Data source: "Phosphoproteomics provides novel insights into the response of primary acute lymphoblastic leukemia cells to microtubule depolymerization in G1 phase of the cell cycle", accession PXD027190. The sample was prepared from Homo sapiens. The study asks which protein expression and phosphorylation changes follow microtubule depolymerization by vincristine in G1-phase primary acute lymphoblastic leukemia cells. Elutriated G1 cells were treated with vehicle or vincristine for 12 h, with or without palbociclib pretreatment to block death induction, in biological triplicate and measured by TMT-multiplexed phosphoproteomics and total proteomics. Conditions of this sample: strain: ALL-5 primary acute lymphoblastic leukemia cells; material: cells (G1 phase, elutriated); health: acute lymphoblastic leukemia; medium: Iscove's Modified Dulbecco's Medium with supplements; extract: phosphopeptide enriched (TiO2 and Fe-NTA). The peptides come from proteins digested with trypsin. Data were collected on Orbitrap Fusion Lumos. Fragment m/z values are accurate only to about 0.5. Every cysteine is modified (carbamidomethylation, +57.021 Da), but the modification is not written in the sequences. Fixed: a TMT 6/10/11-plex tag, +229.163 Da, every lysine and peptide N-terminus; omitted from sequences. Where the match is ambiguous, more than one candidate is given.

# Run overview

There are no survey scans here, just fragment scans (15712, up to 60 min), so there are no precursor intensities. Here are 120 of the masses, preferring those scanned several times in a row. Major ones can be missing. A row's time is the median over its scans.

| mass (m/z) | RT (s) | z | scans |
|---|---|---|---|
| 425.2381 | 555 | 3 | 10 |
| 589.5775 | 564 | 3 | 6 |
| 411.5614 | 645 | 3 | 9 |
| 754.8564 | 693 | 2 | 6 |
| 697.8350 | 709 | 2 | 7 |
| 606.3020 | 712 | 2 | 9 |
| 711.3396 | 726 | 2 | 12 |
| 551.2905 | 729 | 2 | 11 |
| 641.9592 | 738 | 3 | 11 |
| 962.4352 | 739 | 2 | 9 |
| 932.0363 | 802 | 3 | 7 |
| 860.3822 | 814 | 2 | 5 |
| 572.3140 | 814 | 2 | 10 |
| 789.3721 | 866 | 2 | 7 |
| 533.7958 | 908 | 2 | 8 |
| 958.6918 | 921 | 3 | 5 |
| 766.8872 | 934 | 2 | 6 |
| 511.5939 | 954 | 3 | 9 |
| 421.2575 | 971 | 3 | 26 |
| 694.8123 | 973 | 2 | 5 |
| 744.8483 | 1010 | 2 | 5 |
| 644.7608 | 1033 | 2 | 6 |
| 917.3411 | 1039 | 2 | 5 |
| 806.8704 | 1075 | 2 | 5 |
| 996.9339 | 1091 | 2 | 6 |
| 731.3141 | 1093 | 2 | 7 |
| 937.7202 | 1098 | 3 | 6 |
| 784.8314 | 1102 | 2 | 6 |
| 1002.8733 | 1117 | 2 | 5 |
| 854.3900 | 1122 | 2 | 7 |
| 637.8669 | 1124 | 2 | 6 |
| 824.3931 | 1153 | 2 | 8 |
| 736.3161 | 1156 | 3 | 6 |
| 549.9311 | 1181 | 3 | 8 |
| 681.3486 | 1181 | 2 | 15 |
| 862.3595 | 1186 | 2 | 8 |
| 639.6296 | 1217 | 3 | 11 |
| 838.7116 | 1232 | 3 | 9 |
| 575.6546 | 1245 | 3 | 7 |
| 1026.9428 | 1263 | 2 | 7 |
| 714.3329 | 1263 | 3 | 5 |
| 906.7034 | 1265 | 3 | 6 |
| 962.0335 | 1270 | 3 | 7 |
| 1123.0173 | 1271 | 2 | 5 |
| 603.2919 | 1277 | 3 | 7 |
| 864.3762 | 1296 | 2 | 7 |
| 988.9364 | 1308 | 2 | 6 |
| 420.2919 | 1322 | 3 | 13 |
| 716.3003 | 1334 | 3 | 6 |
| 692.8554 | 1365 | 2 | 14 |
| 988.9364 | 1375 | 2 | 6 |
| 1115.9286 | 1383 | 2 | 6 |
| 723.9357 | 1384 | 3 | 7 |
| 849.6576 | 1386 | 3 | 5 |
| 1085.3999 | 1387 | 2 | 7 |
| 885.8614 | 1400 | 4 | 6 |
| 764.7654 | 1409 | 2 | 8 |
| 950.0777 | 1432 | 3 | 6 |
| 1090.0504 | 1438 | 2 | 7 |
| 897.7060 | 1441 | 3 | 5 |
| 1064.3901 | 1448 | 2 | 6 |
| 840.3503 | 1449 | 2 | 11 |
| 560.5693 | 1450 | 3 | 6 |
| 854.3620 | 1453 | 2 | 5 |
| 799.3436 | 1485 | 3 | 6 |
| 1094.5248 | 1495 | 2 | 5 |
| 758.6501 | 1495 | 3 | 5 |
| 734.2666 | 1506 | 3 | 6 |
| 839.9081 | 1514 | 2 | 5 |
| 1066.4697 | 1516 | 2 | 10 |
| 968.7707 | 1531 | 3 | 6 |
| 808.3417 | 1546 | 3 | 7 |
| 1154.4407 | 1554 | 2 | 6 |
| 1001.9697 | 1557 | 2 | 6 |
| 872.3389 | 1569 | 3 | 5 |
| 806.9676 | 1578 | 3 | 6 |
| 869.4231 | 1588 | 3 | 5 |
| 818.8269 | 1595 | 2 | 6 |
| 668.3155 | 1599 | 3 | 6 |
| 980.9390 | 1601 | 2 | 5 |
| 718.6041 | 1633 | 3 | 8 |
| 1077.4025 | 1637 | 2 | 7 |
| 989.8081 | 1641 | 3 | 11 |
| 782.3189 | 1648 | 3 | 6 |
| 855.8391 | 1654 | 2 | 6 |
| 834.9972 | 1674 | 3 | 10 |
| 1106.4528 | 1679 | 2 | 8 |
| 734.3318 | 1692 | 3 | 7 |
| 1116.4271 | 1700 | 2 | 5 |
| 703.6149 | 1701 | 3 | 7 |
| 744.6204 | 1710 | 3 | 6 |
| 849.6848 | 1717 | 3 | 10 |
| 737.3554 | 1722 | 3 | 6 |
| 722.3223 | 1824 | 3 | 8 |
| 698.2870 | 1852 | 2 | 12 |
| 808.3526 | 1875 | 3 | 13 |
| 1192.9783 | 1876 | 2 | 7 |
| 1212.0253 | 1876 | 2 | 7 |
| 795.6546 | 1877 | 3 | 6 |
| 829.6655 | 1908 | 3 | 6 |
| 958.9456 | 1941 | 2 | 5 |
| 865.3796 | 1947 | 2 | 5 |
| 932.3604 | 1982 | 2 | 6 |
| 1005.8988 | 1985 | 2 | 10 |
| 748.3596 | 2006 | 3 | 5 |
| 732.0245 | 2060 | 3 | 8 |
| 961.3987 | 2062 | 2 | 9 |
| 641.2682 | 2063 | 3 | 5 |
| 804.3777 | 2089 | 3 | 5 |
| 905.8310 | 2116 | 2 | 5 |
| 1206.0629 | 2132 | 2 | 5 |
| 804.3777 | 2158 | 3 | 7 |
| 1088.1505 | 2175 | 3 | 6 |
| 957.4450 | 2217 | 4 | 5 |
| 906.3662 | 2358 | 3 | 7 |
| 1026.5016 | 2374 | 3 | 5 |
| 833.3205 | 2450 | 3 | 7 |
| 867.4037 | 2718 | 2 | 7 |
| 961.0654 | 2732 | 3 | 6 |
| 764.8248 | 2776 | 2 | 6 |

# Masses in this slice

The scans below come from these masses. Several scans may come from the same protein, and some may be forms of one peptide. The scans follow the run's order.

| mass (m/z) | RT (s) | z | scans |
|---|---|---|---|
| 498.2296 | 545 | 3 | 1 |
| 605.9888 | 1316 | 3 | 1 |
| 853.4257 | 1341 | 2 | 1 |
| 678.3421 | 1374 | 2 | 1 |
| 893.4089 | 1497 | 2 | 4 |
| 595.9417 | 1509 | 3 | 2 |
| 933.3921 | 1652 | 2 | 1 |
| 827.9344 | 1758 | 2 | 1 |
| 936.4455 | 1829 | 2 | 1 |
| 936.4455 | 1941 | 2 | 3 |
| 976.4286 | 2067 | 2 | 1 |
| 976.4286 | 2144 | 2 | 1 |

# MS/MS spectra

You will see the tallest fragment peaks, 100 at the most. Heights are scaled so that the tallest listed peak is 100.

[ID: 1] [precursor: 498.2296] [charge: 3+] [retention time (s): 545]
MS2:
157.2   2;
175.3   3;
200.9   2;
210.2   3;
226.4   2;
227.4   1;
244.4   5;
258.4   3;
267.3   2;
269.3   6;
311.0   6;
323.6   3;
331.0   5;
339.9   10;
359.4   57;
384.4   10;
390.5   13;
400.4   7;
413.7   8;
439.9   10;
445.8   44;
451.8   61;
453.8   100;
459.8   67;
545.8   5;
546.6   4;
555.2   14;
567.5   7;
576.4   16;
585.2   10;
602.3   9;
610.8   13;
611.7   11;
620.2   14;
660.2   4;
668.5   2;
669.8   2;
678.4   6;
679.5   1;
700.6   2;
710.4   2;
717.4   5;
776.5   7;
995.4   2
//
Assigned peaks: 175.3 = y1 | 776.5 = y5 | 445.8 = y6^2+ | 602.3 = b3 | 717.4 = b4 | 995.4 = b6 | 576.4 = b7^2+ | 660.2 = b8^2+ | 157.2 = y1-H2O | 244.4 = y2-H3PO4 | 400.4 = y3-H3PO4 | 200.9 = y3-H3PO4^2+ | 678.4 = y5-H3PO4 | 339.9 = y5-H3PO4^2+ | 610.8 = b8-H3PO4^2+ | 359.4 = b1 or b4^2+ | 679.5 = y5-H3PO4 isotope
Potential peptides:
#1 ERSDYDRS[+79.9663]R	confident
From: Serrate RNA effector molecule homolog (SRRT, Q9BXP5)

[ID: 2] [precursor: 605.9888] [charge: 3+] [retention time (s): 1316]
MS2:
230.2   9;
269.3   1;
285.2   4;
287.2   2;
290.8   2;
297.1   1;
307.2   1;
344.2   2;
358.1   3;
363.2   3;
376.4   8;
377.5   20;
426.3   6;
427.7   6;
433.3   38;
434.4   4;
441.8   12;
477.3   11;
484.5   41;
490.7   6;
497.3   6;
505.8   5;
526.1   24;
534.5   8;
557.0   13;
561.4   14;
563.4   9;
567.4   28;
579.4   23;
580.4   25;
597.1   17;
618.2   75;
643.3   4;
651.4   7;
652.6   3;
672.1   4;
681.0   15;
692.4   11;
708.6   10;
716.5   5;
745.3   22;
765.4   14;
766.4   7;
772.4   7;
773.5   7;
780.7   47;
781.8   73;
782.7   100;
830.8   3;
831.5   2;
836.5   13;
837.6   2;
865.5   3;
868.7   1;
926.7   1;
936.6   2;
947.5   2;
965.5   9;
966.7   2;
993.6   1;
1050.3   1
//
Assigned peaks: 376.4 = y1 | 433.3 = y2 | 580.4 = y3 | 290.8 = y3^2+ | 651.4 = y4 | 708.6 = y5 | 765.4 = y6 | 836.5 = y7 | 965.5 = y8 | 561.4 = y9^2+ | 618.2 = y10^2+ | 287.2 = b1 | 358.1 = b2 | 426.3 = b6^2+ | 490.7 = b7^2+ | 526.1 = b8^2+ | 563.4 = y3-NH3 | 681.0 = y12-H3PO4^2+ | 716.5 = y13-H3PO4^2+ | 377.5 = b6-H3PO4^2+ | 441.8 = b7-H3PO4^2+ | 477.3 = b8-H3PO4^2+ | 505.8 = b9-H3PO4^2+ | 534.5 = b10-H3PO4^2+ | 643.3 = b12-H3PO4^2+ | 672.1 = b13-H3PO4^2+ | 692.4 = b12^2+ or y11-H2O^2+ | 434.4 = y2 isotope | 766.4 = y6 isotope | 837.6 = y7 isotope
Potential peptides:
#1 GAGS[+79.9663]IREAGGAFGK	confident
From: ATPase inhibitor, mitochondrial (ATP5IF1, Q9UII2)

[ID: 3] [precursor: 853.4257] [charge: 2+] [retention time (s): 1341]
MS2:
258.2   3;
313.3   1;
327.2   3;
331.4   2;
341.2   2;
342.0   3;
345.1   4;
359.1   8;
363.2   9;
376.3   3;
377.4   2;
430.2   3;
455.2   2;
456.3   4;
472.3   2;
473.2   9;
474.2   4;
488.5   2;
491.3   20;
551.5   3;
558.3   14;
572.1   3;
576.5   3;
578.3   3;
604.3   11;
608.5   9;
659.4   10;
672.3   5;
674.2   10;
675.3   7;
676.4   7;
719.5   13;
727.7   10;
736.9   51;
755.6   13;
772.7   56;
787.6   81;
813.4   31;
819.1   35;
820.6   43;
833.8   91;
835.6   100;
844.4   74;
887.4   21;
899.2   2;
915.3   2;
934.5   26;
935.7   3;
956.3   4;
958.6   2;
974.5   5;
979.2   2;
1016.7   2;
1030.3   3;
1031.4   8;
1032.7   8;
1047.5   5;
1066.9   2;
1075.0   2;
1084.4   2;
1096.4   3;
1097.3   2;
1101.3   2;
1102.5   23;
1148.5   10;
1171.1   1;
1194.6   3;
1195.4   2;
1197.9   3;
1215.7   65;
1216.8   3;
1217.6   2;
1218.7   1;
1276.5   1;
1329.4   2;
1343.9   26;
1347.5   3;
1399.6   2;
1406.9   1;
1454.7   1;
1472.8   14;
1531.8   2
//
Assigned peaks: 363.2 = y3 | 491.3 = y4 | 604.3 = y5 | 934.5 = y8 | 1047.5 = y9 | 1148.5 = y10 | 359.1 = b1 | 430.2 = b2 | 558.3 = b3 | 659.4 = b4 | 887.4 = b6 | 974.5 = b7 | 1102.5 = b8 | 1215.7 = b9 | 1343.9 = b10 | 1472.8 = b11 | 473.2 = y4-H2O | 755.6 = b5-NH3 | 331.4 = a1 | 844.4 = p-H2O^2+ | 1216.8 = b9 isotope
Potential peptides:
#1 EAQTLDSQIQETN	confident
From: a variant or close relative of Microtubule-associated protein 4 (MAP4, P27816)

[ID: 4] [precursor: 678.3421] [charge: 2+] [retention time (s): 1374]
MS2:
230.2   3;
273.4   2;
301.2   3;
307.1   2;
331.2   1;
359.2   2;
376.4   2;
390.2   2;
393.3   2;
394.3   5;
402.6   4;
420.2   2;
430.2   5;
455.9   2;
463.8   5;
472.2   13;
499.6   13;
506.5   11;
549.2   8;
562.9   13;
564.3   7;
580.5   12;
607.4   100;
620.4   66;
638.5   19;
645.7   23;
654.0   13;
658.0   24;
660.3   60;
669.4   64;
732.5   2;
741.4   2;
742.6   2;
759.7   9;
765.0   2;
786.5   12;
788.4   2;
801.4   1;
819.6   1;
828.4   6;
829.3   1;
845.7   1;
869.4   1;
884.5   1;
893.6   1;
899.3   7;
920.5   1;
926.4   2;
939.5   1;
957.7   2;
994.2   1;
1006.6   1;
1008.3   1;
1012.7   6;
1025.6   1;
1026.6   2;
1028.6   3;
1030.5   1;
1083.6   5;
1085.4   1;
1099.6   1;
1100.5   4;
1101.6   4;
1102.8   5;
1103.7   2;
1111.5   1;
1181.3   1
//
Assigned peaks: 472.2 = y4 | 463.8 = y8^2+ | 430.2 = b2 | 654.0 = b4 | 828.4 = y8-H3PO4 | 957.7 = y9-H3PO4 | 786.5 = b6-H3PO4 | 899.3 = b7-H3PO4 | 1012.7 = b8-H3PO4 | 1083.6 = b9-H3PO4 | 669.4 = p-H2O^2+ | 829.3 = y8-H3PO4 isotope
Potential peptides:
#1 AES[+79.9663]GTELLAR	probable
#2 AESGT[+79.9663]ELLAR	unlikely
Same sequence; the site is what is uncertain.
From: DNA repair protein XRCC2 (XRCC2, O43543)

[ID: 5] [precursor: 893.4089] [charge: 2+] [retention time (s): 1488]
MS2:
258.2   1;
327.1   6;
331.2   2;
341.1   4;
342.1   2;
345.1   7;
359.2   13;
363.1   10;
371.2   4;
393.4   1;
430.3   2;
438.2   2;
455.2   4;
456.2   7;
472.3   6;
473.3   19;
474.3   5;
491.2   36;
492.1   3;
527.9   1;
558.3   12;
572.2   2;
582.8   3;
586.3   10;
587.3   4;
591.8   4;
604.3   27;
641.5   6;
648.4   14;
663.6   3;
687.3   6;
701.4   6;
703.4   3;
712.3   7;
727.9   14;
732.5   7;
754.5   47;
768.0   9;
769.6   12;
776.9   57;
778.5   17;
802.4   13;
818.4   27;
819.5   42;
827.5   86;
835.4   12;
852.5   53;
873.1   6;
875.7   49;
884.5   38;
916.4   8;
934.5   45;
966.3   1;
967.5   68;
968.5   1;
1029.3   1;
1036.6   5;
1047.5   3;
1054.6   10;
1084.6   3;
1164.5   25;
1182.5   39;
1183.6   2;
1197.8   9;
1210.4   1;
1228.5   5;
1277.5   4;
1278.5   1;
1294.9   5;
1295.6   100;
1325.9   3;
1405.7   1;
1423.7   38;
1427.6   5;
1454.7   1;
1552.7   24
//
Against scan 3, the neutral mass is about 79.97 Da heavier. Shared peaks include scan 3's b1, b2, b3, y3, y4, y5, y8 and y9. Moved by the same mass: that scan's b6 to 967.5, b7 to 1054.6, b8 to 1182.5, b9 to 1295.6, b10 to 1423.7.
Assigned peaks: 363.1 = y3 | 491.2 = y4 | 604.3 = y5 | 819.5 = y7 | 934.5 = y8 | 1047.5 = y9 | 1228.5 = y10 | 1427.6 = y12 | 359.2 = b1 | 430.3 = b2 | 558.3 = b3 | 852.5 = b5 | 967.5 = b6 | 1054.6 = b7 | 1182.5 = b8 | 1295.6 = b9 | 1423.7 = b10 | 1552.7 = b11 | 345.1 = y3-H2O | 473.3 = y4-H2O | 586.3 = y5-H2O | 802.4 = y7-NH3 | 916.4 = y8-H2O | 641.5 = b4-H3PO4 | 754.5 = b5-H3PO4 | 835.4 = b5-NH3 | 1036.6 = b7-H2O | 1084.6 = b8-H3PO4 | 1164.5 = b8-H2O | 1197.8 = b9-H3PO4 | 1277.5 = b9-H2O | 1325.9 = b10-H3PO4 | 1405.7 = b10-H2O | 1454.7 = b11-H3PO4 | 331.2 = a1 | 884.5 = p-H2O^2+ | 492.1 = y4 isotope | 968.5 = b6 isotope | 1183.6 = b8 isotope
Potential peptides:
#1 EAQT[+79.9663]LDSQIQETN	confident
From: a variant or close relative of Microtubule-associated protein 4 (MAP4, P27816)

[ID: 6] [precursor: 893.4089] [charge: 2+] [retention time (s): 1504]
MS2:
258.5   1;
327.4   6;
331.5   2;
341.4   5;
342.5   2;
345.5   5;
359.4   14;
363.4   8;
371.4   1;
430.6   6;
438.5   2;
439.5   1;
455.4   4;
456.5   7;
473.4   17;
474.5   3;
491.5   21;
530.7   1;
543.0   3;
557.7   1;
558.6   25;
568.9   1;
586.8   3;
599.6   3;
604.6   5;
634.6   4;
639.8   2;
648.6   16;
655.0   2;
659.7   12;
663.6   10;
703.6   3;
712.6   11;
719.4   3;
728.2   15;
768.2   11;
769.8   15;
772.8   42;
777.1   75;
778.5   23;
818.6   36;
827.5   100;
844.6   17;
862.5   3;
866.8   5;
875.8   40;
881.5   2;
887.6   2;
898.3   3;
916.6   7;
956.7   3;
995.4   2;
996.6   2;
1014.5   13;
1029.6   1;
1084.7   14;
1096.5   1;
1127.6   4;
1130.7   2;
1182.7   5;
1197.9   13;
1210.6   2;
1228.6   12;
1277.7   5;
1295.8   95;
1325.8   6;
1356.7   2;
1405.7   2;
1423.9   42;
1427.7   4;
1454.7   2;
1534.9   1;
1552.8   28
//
Same precursor as scan 5 and at about the same time. A modification may sit on another residue here, which would move the fragments between the two sites. Recurring here: scan 5's b9, b10, b11, y3, y4, y5, y10 and y12.
Assigned peaks: 363.4 = y3 | 491.5 = y4 | 604.6 = y5 | 1014.5 = y8 | 1127.6 = y9 | 1228.6 = y10 | 1356.7 = y11 | 1427.7 = y12 | 359.4 = b1 | 430.6 = b2 | 558.6 = b3 | 659.7 = b4 | 772.8 = b5 | 887.6 = b6 | 1182.7 = b8 | 1295.8 = b9 | 1423.9 = b10 | 1552.8 = b11 | 473.4 = y4-H2O | 881.5 = y7-H2O | 916.6 = y8-H3PO4 | 996.6 = y8-H2O | 1029.6 = y9-H3PO4 | 1130.7 = y10-H3PO4 | 956.7 = b7-H3PO4 | 1084.7 = b8-H3PO4 | 1197.9 = b9-H3PO4 | 1277.7 = b9-H2O | 1325.8 = b10-H3PO4 | 1534.9 = b11-H2O | 844.6 = p-H3PO4^2+
Potential peptides:
#1 EAQTLDS[+79.9663]QIQETN	confident
From: a variant or close relative of Microtubule-associated protein 4 (MAP4, P27816)

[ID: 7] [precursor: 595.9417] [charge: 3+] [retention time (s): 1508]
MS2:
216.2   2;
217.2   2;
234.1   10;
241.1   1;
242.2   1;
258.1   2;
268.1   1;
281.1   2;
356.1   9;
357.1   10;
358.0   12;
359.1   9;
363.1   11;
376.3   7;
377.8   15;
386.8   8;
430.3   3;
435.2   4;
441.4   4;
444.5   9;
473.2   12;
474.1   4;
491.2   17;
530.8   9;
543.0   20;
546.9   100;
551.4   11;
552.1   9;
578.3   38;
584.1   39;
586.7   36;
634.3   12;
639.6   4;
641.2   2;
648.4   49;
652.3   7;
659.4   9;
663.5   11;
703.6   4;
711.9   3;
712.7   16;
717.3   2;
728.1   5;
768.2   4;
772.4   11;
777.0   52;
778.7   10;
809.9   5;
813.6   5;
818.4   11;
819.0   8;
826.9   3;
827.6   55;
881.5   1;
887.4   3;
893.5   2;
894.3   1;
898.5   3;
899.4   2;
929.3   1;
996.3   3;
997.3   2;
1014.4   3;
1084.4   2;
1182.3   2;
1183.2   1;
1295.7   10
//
The same neutral mass as scan 5, at another charge and at about the same time. A modification may sit on another residue here, which would move the fragments between the two sites. Shared peaks include scan 5's b2, b9, y3 and y4.
Assigned peaks: 234.1 = y2 | 363.1 = y3 | 491.2 = y4 | 1014.4 = y8 | 430.3 = b2 | 659.4 = b4 | 772.4 = b5 | 386.8 = b5^2+ | 887.4 = b6 | 444.5 = b6^2+ | 1295.7 = b9 | 648.4 = b9^2+ | 712.7 = b10^2+ | 777.0 = b11^2+ | 827.6 = b12^2+ | 473.2 = y4-H2O | 996.3 = y8-H2O | 435.2 = b6-H2O^2+ | 543.0 = b8-H3PO4^2+ | 663.5 = b10-H3PO4^2+ | 728.1 = b11-H3PO4^2+ | 778.7 = b12-H3PO4^2+ | 818.4 = b12-H2O^2+ | 997.3 = y8-H2O isotope
Potential peptides:
#1 EAQTLDS[+79.9663]QIQETN	confident
From: a variant or close relative of Microtubule-associated protein 4 (MAP4, P27816)

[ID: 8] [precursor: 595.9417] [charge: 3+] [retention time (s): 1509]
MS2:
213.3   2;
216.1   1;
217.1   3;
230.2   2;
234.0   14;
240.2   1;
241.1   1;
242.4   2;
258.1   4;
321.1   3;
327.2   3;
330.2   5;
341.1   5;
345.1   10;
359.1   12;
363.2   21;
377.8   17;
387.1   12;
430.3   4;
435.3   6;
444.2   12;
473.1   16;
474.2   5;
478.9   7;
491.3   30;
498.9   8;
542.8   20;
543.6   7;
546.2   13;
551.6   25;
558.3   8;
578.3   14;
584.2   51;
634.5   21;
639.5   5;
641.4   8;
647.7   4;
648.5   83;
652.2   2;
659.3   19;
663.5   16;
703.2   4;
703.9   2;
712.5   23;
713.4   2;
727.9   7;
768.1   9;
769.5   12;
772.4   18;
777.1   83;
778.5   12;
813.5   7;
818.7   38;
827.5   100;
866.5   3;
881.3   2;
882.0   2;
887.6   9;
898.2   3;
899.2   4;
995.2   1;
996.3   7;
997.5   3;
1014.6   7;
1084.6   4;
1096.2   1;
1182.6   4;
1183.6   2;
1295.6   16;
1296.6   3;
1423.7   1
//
The same precursor as scan 7 and at about the same time. Recurring here: that scan's b9^2+, b10^2+, b11^2+, b12^2+, y2, y3, y4 and y8.
Assigned peaks: 234.0 = y2 | 363.2 = y3 | 491.3 = y4 | 899.2 = y7 | 1014.6 = y8 | 359.1 = b1 | 430.3 = b2 | 558.3 = b3 | 659.3 = b4 | 772.4 = b5 | 887.6 = b6 | 444.2 = b6^2+ | 1182.6 = b8 | 1295.6 = b9 | 648.5 = b9^2+ | 1423.7 = b10 | 712.5 = b10^2+ | 777.1 = b11^2+ | 827.5 = b12^2+ | 217.1 = y2-NH3 | 345.1 = y3-H2O | 473.1 = y4-H2O | 996.3 = y8-H2O | 641.4 = b4-H2O | 435.3 = b6-H2O^2+ | 478.9 = b7-H3PO4^2+ | 1084.6 = b8-H3PO4 | 542.8 = b8-H3PO4^2+ | 639.5 = b9-H2O^2+ | 663.5 = b10-H3PO4^2+ | 703.2 = b10-H2O^2+ | 727.9 = b11-H3PO4^2+ | 768.1 = b11-H2O^2+ | 778.5 = b12-H3PO4^2+ | 818.7 = b12-H2O^2+ | 1183.6 = b8 isotope | 1296.6 = b9 isotope
Potential peptides:
#1 EAQTLDS[+79.9663]QIQETN	confident
From: a variant or close relative of Microtubule-associated protein 4 (MAP4, P27816)

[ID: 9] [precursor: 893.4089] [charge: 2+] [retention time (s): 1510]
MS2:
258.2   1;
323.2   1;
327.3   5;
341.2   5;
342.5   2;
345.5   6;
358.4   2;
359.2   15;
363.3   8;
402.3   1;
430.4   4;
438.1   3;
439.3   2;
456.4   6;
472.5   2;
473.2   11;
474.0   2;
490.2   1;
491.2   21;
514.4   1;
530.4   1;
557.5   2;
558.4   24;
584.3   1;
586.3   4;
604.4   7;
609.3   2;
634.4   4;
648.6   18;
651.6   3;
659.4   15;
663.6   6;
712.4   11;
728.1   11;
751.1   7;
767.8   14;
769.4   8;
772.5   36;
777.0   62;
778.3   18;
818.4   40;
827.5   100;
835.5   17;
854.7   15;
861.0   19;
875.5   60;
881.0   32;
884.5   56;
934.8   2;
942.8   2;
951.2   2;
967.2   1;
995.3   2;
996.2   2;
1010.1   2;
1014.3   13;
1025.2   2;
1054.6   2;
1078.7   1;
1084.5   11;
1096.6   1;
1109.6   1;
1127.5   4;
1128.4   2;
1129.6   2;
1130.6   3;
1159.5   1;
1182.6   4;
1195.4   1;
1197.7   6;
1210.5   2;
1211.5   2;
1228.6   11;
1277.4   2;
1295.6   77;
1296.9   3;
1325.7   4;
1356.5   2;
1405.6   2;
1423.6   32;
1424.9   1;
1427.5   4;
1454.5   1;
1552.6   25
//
Same precursor as scan 5 and at about the same time. A modification may sit on another residue here, which would move the fragments between the two sites. Recurring here: that scan's b9, b10, b11, y3, y4, y5, y10 and y12.
Assigned peaks: 363.3 = y3 | 491.2 = y4 | 604.4 = y5 | 1014.3 = y8 | 1127.5 = y9 | 1228.6 = y10 | 1356.5 = y11 | 1427.5 = y12 | 359.2 = b1 | 430.4 = b2 | 558.4 = b3 | 659.4 = b4 | 772.5 = b5 | 1054.6 = b7 | 1182.6 = b8 | 1295.6 = b9 | 1423.6 = b10 | 1552.6 = b11 | 473.2 = y4-H2O | 586.3 = y5-H2O | 1130.6 = y10-H3PO4 | 1084.5 = b8-H3PO4 | 1197.7 = b9-H3PO4 | 1325.7 = b10-H3PO4 | 1405.6 = b10-H2O | 884.5 = p-H2O^2+ | 1128.4 = y9 isotope
Potential peptides:
#1 EAQTLDS[+79.9663]QIQETN	confident
From: a variant or close relative of Microtubule-associated protein 4 (MAP4, P27816)

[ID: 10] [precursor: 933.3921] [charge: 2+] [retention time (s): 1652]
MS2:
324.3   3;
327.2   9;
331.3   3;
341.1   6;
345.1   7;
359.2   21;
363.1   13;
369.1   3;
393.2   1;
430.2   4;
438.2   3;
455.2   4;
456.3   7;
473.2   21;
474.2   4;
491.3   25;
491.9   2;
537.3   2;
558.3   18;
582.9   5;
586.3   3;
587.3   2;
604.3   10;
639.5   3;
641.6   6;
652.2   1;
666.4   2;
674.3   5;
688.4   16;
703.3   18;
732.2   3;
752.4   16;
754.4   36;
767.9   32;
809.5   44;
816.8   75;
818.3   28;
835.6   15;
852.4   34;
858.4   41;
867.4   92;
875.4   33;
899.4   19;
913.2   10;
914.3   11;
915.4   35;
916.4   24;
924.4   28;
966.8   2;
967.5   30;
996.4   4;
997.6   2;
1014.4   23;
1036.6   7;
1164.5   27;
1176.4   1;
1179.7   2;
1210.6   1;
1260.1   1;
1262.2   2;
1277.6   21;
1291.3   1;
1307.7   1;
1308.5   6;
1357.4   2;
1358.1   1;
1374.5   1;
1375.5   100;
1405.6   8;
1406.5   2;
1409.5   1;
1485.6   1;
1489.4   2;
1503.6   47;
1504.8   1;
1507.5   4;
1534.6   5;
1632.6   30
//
Compared with scan 7, the neutral mass is about 79.97 Da heavier. The peaks in common include that scan's b2, y3, y4 and y8. Shifted by that mass: scan 7's b5 to 852.4, b6 to 967.5, b9 to 1375.5.
Assigned peaks: 363.1 = y3 | 491.3 = y4 | 604.3 = y5 | 732.2 = y6 | 899.4 = y7 | 1014.4 = y8 | 1308.5 = y10 | 1507.5 = y12 | 359.2 = b1 | 430.2 = b2 | 558.3 = b3 | 852.4 = b5 | 967.5 = b6 | 1375.5 = b9 | 1503.6 = b10 | 1632.6 = b11 | 345.1 = y3-H2O | 473.2 = y4-H2O | 586.3 = y5-H2O | 996.4 = y8-H2O | 1210.6 = y10-H3PO4 | 754.4 = b5-H3PO4 | 1036.6 = b7-H3PO4 | 1164.5 = b8-H3PO4 | 1277.6 = b9-H3PO4 | 1405.6 = b10-H3PO4 | 1485.6 = b10-H2O | 1534.6 = b11-H3PO4 | 331.3 = a1 | 924.4 = p-H2O^2+ | 997.6 = y8-H2O isotope | 1406.5 = b10-H3PO4 isotope | 1504.8 = b10 isotope
Potential peptides:
#1 EAQT[+79.9663]LDS[+79.9663]QIQETN	confident
From: a variant or close relative of Microtubule-associated protein 4 (MAP4, P27816)

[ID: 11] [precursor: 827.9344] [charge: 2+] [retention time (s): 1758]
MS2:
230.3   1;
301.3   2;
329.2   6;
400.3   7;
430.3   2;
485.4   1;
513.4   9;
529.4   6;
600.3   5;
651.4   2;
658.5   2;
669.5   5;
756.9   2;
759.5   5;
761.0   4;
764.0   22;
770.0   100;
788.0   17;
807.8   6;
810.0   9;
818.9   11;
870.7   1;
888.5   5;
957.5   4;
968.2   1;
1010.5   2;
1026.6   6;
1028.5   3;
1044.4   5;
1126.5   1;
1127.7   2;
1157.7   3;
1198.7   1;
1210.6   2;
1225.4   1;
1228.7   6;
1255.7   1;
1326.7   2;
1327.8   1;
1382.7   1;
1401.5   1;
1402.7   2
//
Assigned peaks: 430.3 = y4 | 529.4 = y5 | 759.5 = y7 | 888.5 = y8 | 1326.7 = y12 | 329.2 = b1 | 400.3 = b2 | 513.4 = b3 | 600.3 = b4 | 957.5 = y9-H3PO4 | 1044.4 = y10-H3PO4 | 1157.7 = y11-H3PO4 | 1228.7 = y12-H3PO4 | 669.5 = b5-H3PO4 | 1028.5 = b8-H3PO4 | 1127.7 = b9-H3PO4 | 1198.7 = b10-H3PO4 | 301.3 = a1 | 485.4 = a3 | 818.9 = p-H2O^2+ | 1327.8 = y12 isotope
Potential peptides:
#1 VALSS[+79.9663]ETEVALAR	probable
From: Microtubule-associated protein 4 (MAP4, P27816)

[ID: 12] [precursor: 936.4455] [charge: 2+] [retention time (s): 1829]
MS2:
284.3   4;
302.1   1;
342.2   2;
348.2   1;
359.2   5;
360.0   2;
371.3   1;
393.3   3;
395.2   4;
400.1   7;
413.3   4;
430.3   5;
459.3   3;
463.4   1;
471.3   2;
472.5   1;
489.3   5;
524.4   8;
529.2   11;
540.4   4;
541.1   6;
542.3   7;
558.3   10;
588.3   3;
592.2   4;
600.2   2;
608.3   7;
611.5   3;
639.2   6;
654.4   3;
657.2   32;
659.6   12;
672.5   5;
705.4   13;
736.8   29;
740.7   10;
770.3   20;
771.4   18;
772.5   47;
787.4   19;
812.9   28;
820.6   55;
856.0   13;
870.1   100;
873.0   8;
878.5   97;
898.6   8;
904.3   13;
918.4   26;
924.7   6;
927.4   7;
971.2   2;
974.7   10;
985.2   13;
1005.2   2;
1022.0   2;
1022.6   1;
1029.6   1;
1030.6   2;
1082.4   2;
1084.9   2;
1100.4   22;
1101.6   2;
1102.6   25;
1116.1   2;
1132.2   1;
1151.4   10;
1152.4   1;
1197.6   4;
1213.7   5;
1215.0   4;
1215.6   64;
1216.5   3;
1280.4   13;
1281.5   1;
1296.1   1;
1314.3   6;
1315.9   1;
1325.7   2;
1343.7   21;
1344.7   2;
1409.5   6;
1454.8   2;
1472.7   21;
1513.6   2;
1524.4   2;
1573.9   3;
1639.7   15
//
Assigned peaks: 400.1 = y3 | 529.2 = y4 | 657.2 = y5 | 770.3 = y6 | 1100.4 = y9 | 359.2 = b1 | 430.3 = b2 | 558.3 = b3 | 772.5 = b5 | 1102.6 = b8 | 1215.6 = b9 | 1343.7 = b10 | 1472.7 = b11 | 1573.9 = b12 | 302.1 = y3-H3PO4 | 639.2 = y5-H2O | 1082.4 = y9-H2O | 540.4 = b3-H2O | 541.1 = b3-NH3 | 1197.6 = b9-H2O | 1325.7 = b10-H2O | 927.4 = p-H2O^2+ | 1101.6 = y9 isotope
Potential peptides:
#1 EAQTLDSQIQETS[+79.9663]I	confident
From: Microtubule-associated protein 4 (MAP4, P27816)

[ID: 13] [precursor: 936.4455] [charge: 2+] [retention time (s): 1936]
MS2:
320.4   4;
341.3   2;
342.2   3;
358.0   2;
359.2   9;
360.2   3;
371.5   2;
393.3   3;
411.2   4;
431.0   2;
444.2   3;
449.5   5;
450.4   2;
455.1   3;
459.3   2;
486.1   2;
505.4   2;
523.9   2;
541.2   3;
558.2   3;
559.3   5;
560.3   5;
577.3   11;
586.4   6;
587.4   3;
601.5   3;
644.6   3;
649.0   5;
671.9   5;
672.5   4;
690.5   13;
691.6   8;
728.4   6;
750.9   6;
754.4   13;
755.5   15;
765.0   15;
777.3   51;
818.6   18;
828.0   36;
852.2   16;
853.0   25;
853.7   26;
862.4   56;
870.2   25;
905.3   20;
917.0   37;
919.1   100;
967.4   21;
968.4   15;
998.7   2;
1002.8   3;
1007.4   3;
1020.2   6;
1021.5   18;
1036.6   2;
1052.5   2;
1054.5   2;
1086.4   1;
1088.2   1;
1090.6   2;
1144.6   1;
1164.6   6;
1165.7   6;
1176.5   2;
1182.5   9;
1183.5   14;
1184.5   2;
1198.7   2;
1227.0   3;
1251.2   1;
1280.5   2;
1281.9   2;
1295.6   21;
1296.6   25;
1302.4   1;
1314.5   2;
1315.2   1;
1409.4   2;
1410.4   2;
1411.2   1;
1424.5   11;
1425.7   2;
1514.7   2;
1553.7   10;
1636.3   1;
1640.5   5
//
Assigned peaks: 320.4 = y3 | 577.3 = y5 | 690.5 = y6 | 818.6 = y7 | 905.3 = y8 | 1314.5 = y11 | 359.2 = b1 | 558.2 = b3 | 852.2 = b5 | 967.4 = b6 | 1054.5 = b7 | 1182.5 = b8 | 1295.6 = b9 | 559.3 = y5-H2O | 560.3 = y5-NH3 | 1296.6 = y11-H2O | 1424.5 = y12-H2O | 541.2 = b3-NH3 | 754.4 = b5-H3PO4 | 1036.6 = b7-H2O | 1164.6 = b8-H2O | 360.2 = b1 isotope | 968.4 = b6 isotope
Potential peptides:
#1 EAQT[+79.9663]LDSQIQETSI	confident
From: Microtubule-associated protein 4 (MAP4, P27816)

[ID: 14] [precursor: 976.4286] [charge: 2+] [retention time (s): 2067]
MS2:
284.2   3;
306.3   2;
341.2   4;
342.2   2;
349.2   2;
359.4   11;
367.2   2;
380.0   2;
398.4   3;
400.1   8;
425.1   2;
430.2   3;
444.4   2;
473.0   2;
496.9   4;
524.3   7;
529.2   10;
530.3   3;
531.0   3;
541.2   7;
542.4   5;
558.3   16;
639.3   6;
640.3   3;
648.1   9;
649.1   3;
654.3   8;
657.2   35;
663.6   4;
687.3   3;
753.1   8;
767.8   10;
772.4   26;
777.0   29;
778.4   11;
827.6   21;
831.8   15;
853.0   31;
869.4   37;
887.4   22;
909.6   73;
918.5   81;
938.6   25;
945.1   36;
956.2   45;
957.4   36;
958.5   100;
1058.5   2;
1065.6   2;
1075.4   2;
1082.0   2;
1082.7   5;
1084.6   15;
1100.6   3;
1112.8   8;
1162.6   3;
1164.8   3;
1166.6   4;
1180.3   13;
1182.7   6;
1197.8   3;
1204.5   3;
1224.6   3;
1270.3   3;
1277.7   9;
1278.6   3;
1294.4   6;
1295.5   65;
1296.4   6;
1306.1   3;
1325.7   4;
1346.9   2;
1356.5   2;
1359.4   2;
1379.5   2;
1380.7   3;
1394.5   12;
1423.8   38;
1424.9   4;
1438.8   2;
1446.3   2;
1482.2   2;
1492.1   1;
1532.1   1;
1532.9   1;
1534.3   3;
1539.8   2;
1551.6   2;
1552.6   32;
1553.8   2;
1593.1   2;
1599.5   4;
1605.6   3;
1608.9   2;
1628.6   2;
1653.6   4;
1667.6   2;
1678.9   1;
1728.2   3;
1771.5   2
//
Relative to scan 12, this peptide measures about 79.97 Da heavier. Shared peaks include that scan's b1, b2, b3, b5, y3, y4 and y5. Moved by the same mass: that scan's b9 to 1295.5, b10 to 1423.8, b11 to 1552.6, b12 to 1653.6, y9 to 1180.3.
Assigned peaks: 400.1 = y3 | 529.2 = y4 | 657.2 = y5 | 1180.3 = y9 | 1394.5 = y11 | 359.4 = b1 | 430.2 = b2 | 558.3 = b3 | 772.4 = b5 | 887.4 = b6 | 1295.5 = b9 | 1423.8 = b10 | 1552.6 = b11 | 1653.6 = b12 | 639.3 = y5-H2O | 541.2 = b3-NH3 | 869.4 = b6-H2O | 1084.6 = b8-H3PO4 | 1325.7 = b10-H3PO4 | 1424.9 = b10 isotope | 1553.8 = b11 isotope
Potential peptides:
#1 EAQTLDS[+79.9663]QIQETS[+79.9663]I	probable
From: Microtubule-associated protein 4 (MAP4, P27816)

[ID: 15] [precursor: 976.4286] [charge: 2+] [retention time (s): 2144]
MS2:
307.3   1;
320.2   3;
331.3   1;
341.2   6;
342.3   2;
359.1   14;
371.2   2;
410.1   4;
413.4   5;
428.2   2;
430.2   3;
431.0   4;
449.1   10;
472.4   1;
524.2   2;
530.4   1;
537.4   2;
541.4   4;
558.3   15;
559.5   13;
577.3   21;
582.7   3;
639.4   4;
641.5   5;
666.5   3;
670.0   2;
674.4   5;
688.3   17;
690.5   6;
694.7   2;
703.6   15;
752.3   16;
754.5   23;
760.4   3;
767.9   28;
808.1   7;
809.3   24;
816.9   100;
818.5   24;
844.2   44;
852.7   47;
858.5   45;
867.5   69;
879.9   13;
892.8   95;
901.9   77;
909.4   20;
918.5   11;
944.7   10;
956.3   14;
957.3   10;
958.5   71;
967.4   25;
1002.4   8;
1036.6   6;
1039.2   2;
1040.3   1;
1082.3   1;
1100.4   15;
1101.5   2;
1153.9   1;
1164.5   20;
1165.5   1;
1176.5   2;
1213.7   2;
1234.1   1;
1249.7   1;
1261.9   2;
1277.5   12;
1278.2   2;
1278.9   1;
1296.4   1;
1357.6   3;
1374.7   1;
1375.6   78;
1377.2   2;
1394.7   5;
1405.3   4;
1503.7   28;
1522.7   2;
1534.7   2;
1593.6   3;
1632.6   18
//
Same precursor as scan 14. A modification may sit on another residue here, which would move the fragments between the two sites. The peaks in common include scan 14's b1, b2, b3 and y11.
Assigned peaks: 320.2 = y3 | 449.1 = y4 | 577.3 = y5 | 690.5 = y6 | 818.5 = y7 | 1100.4 = y9 | 1394.7 = y11 | 1593.6 = y13 | 359.1 = b1 | 430.2 = b2 | 558.3 = b3 | 852.7 = b5 | 1375.6 = b9 | 1503.7 = b10 | 1632.6 = b11 | 1002.4 = y9-H3PO4 | 541.4 = b3-NH3 | 641.5 = b4-H3PO4 | 754.5 = b5-H3PO4 | 1036.6 = b7-H3PO4 | 1164.5 = b8-H3PO4 | 1277.5 = b9-H3PO4 | 1357.6 = b9-H2O | 1534.7 = b11-H3PO4 | 1101.5 = y9 isotope | 1165.5 = b8-H3PO4 isotope
Potential peptides:
#1 EAQT[+79.9663]LDS[+79.9663]QIQETSI	confident
From: Microtubule-associated protein 4 (MAP4, P27816)

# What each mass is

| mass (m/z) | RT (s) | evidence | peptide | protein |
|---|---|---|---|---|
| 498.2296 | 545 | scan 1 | ERSDYDRS[+79.9663]R | SRRT |
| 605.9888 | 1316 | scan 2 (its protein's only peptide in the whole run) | GAGS[+79.9663]IREAGGAFGK | ATP5IF1 (rests on one peptide) |
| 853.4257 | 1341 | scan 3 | EAQTLDSQIQETN | a variant or close relative of MAP4 |
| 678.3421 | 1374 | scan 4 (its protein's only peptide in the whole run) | AES[+79.9663]GTELLAR (site uncertain) | XRCC2 (rests on one peptide) |
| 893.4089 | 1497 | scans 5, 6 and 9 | EAQT[+79.9663]LDSQIQETN | a variant or close relative of MAP4 |
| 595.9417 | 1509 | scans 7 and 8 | EAQTLDS[+79.9663]QIQETN | a variant or close relative of MAP4 |
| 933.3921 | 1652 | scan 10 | EAQT[+79.9663]LDS[+79.9663]QIQETN | a variant or close relative of MAP4 |
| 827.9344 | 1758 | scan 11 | VALSS[+79.9663]ETEVALAR | MAP4 |
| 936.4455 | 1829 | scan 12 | EAQTLDSQIQETS[+79.9663]I | MAP4 |
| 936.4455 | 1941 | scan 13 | EAQT[+79.9663]LDSQIQETSI | MAP4 |
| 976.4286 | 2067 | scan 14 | EAQTLDS[+79.9663]QIQETS[+79.9663]I | MAP4 |
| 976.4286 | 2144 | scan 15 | EAQT[+79.9663]LDS[+79.9663]QIQETSI | MAP4 |

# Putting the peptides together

- Scans 3, 5, 6, 7, 8, 9, 10, 11, 12, 13, 14 and 15: 3 peptides of Microtubule-associated protein 4 (MAP4, P27816) or of its close relatives.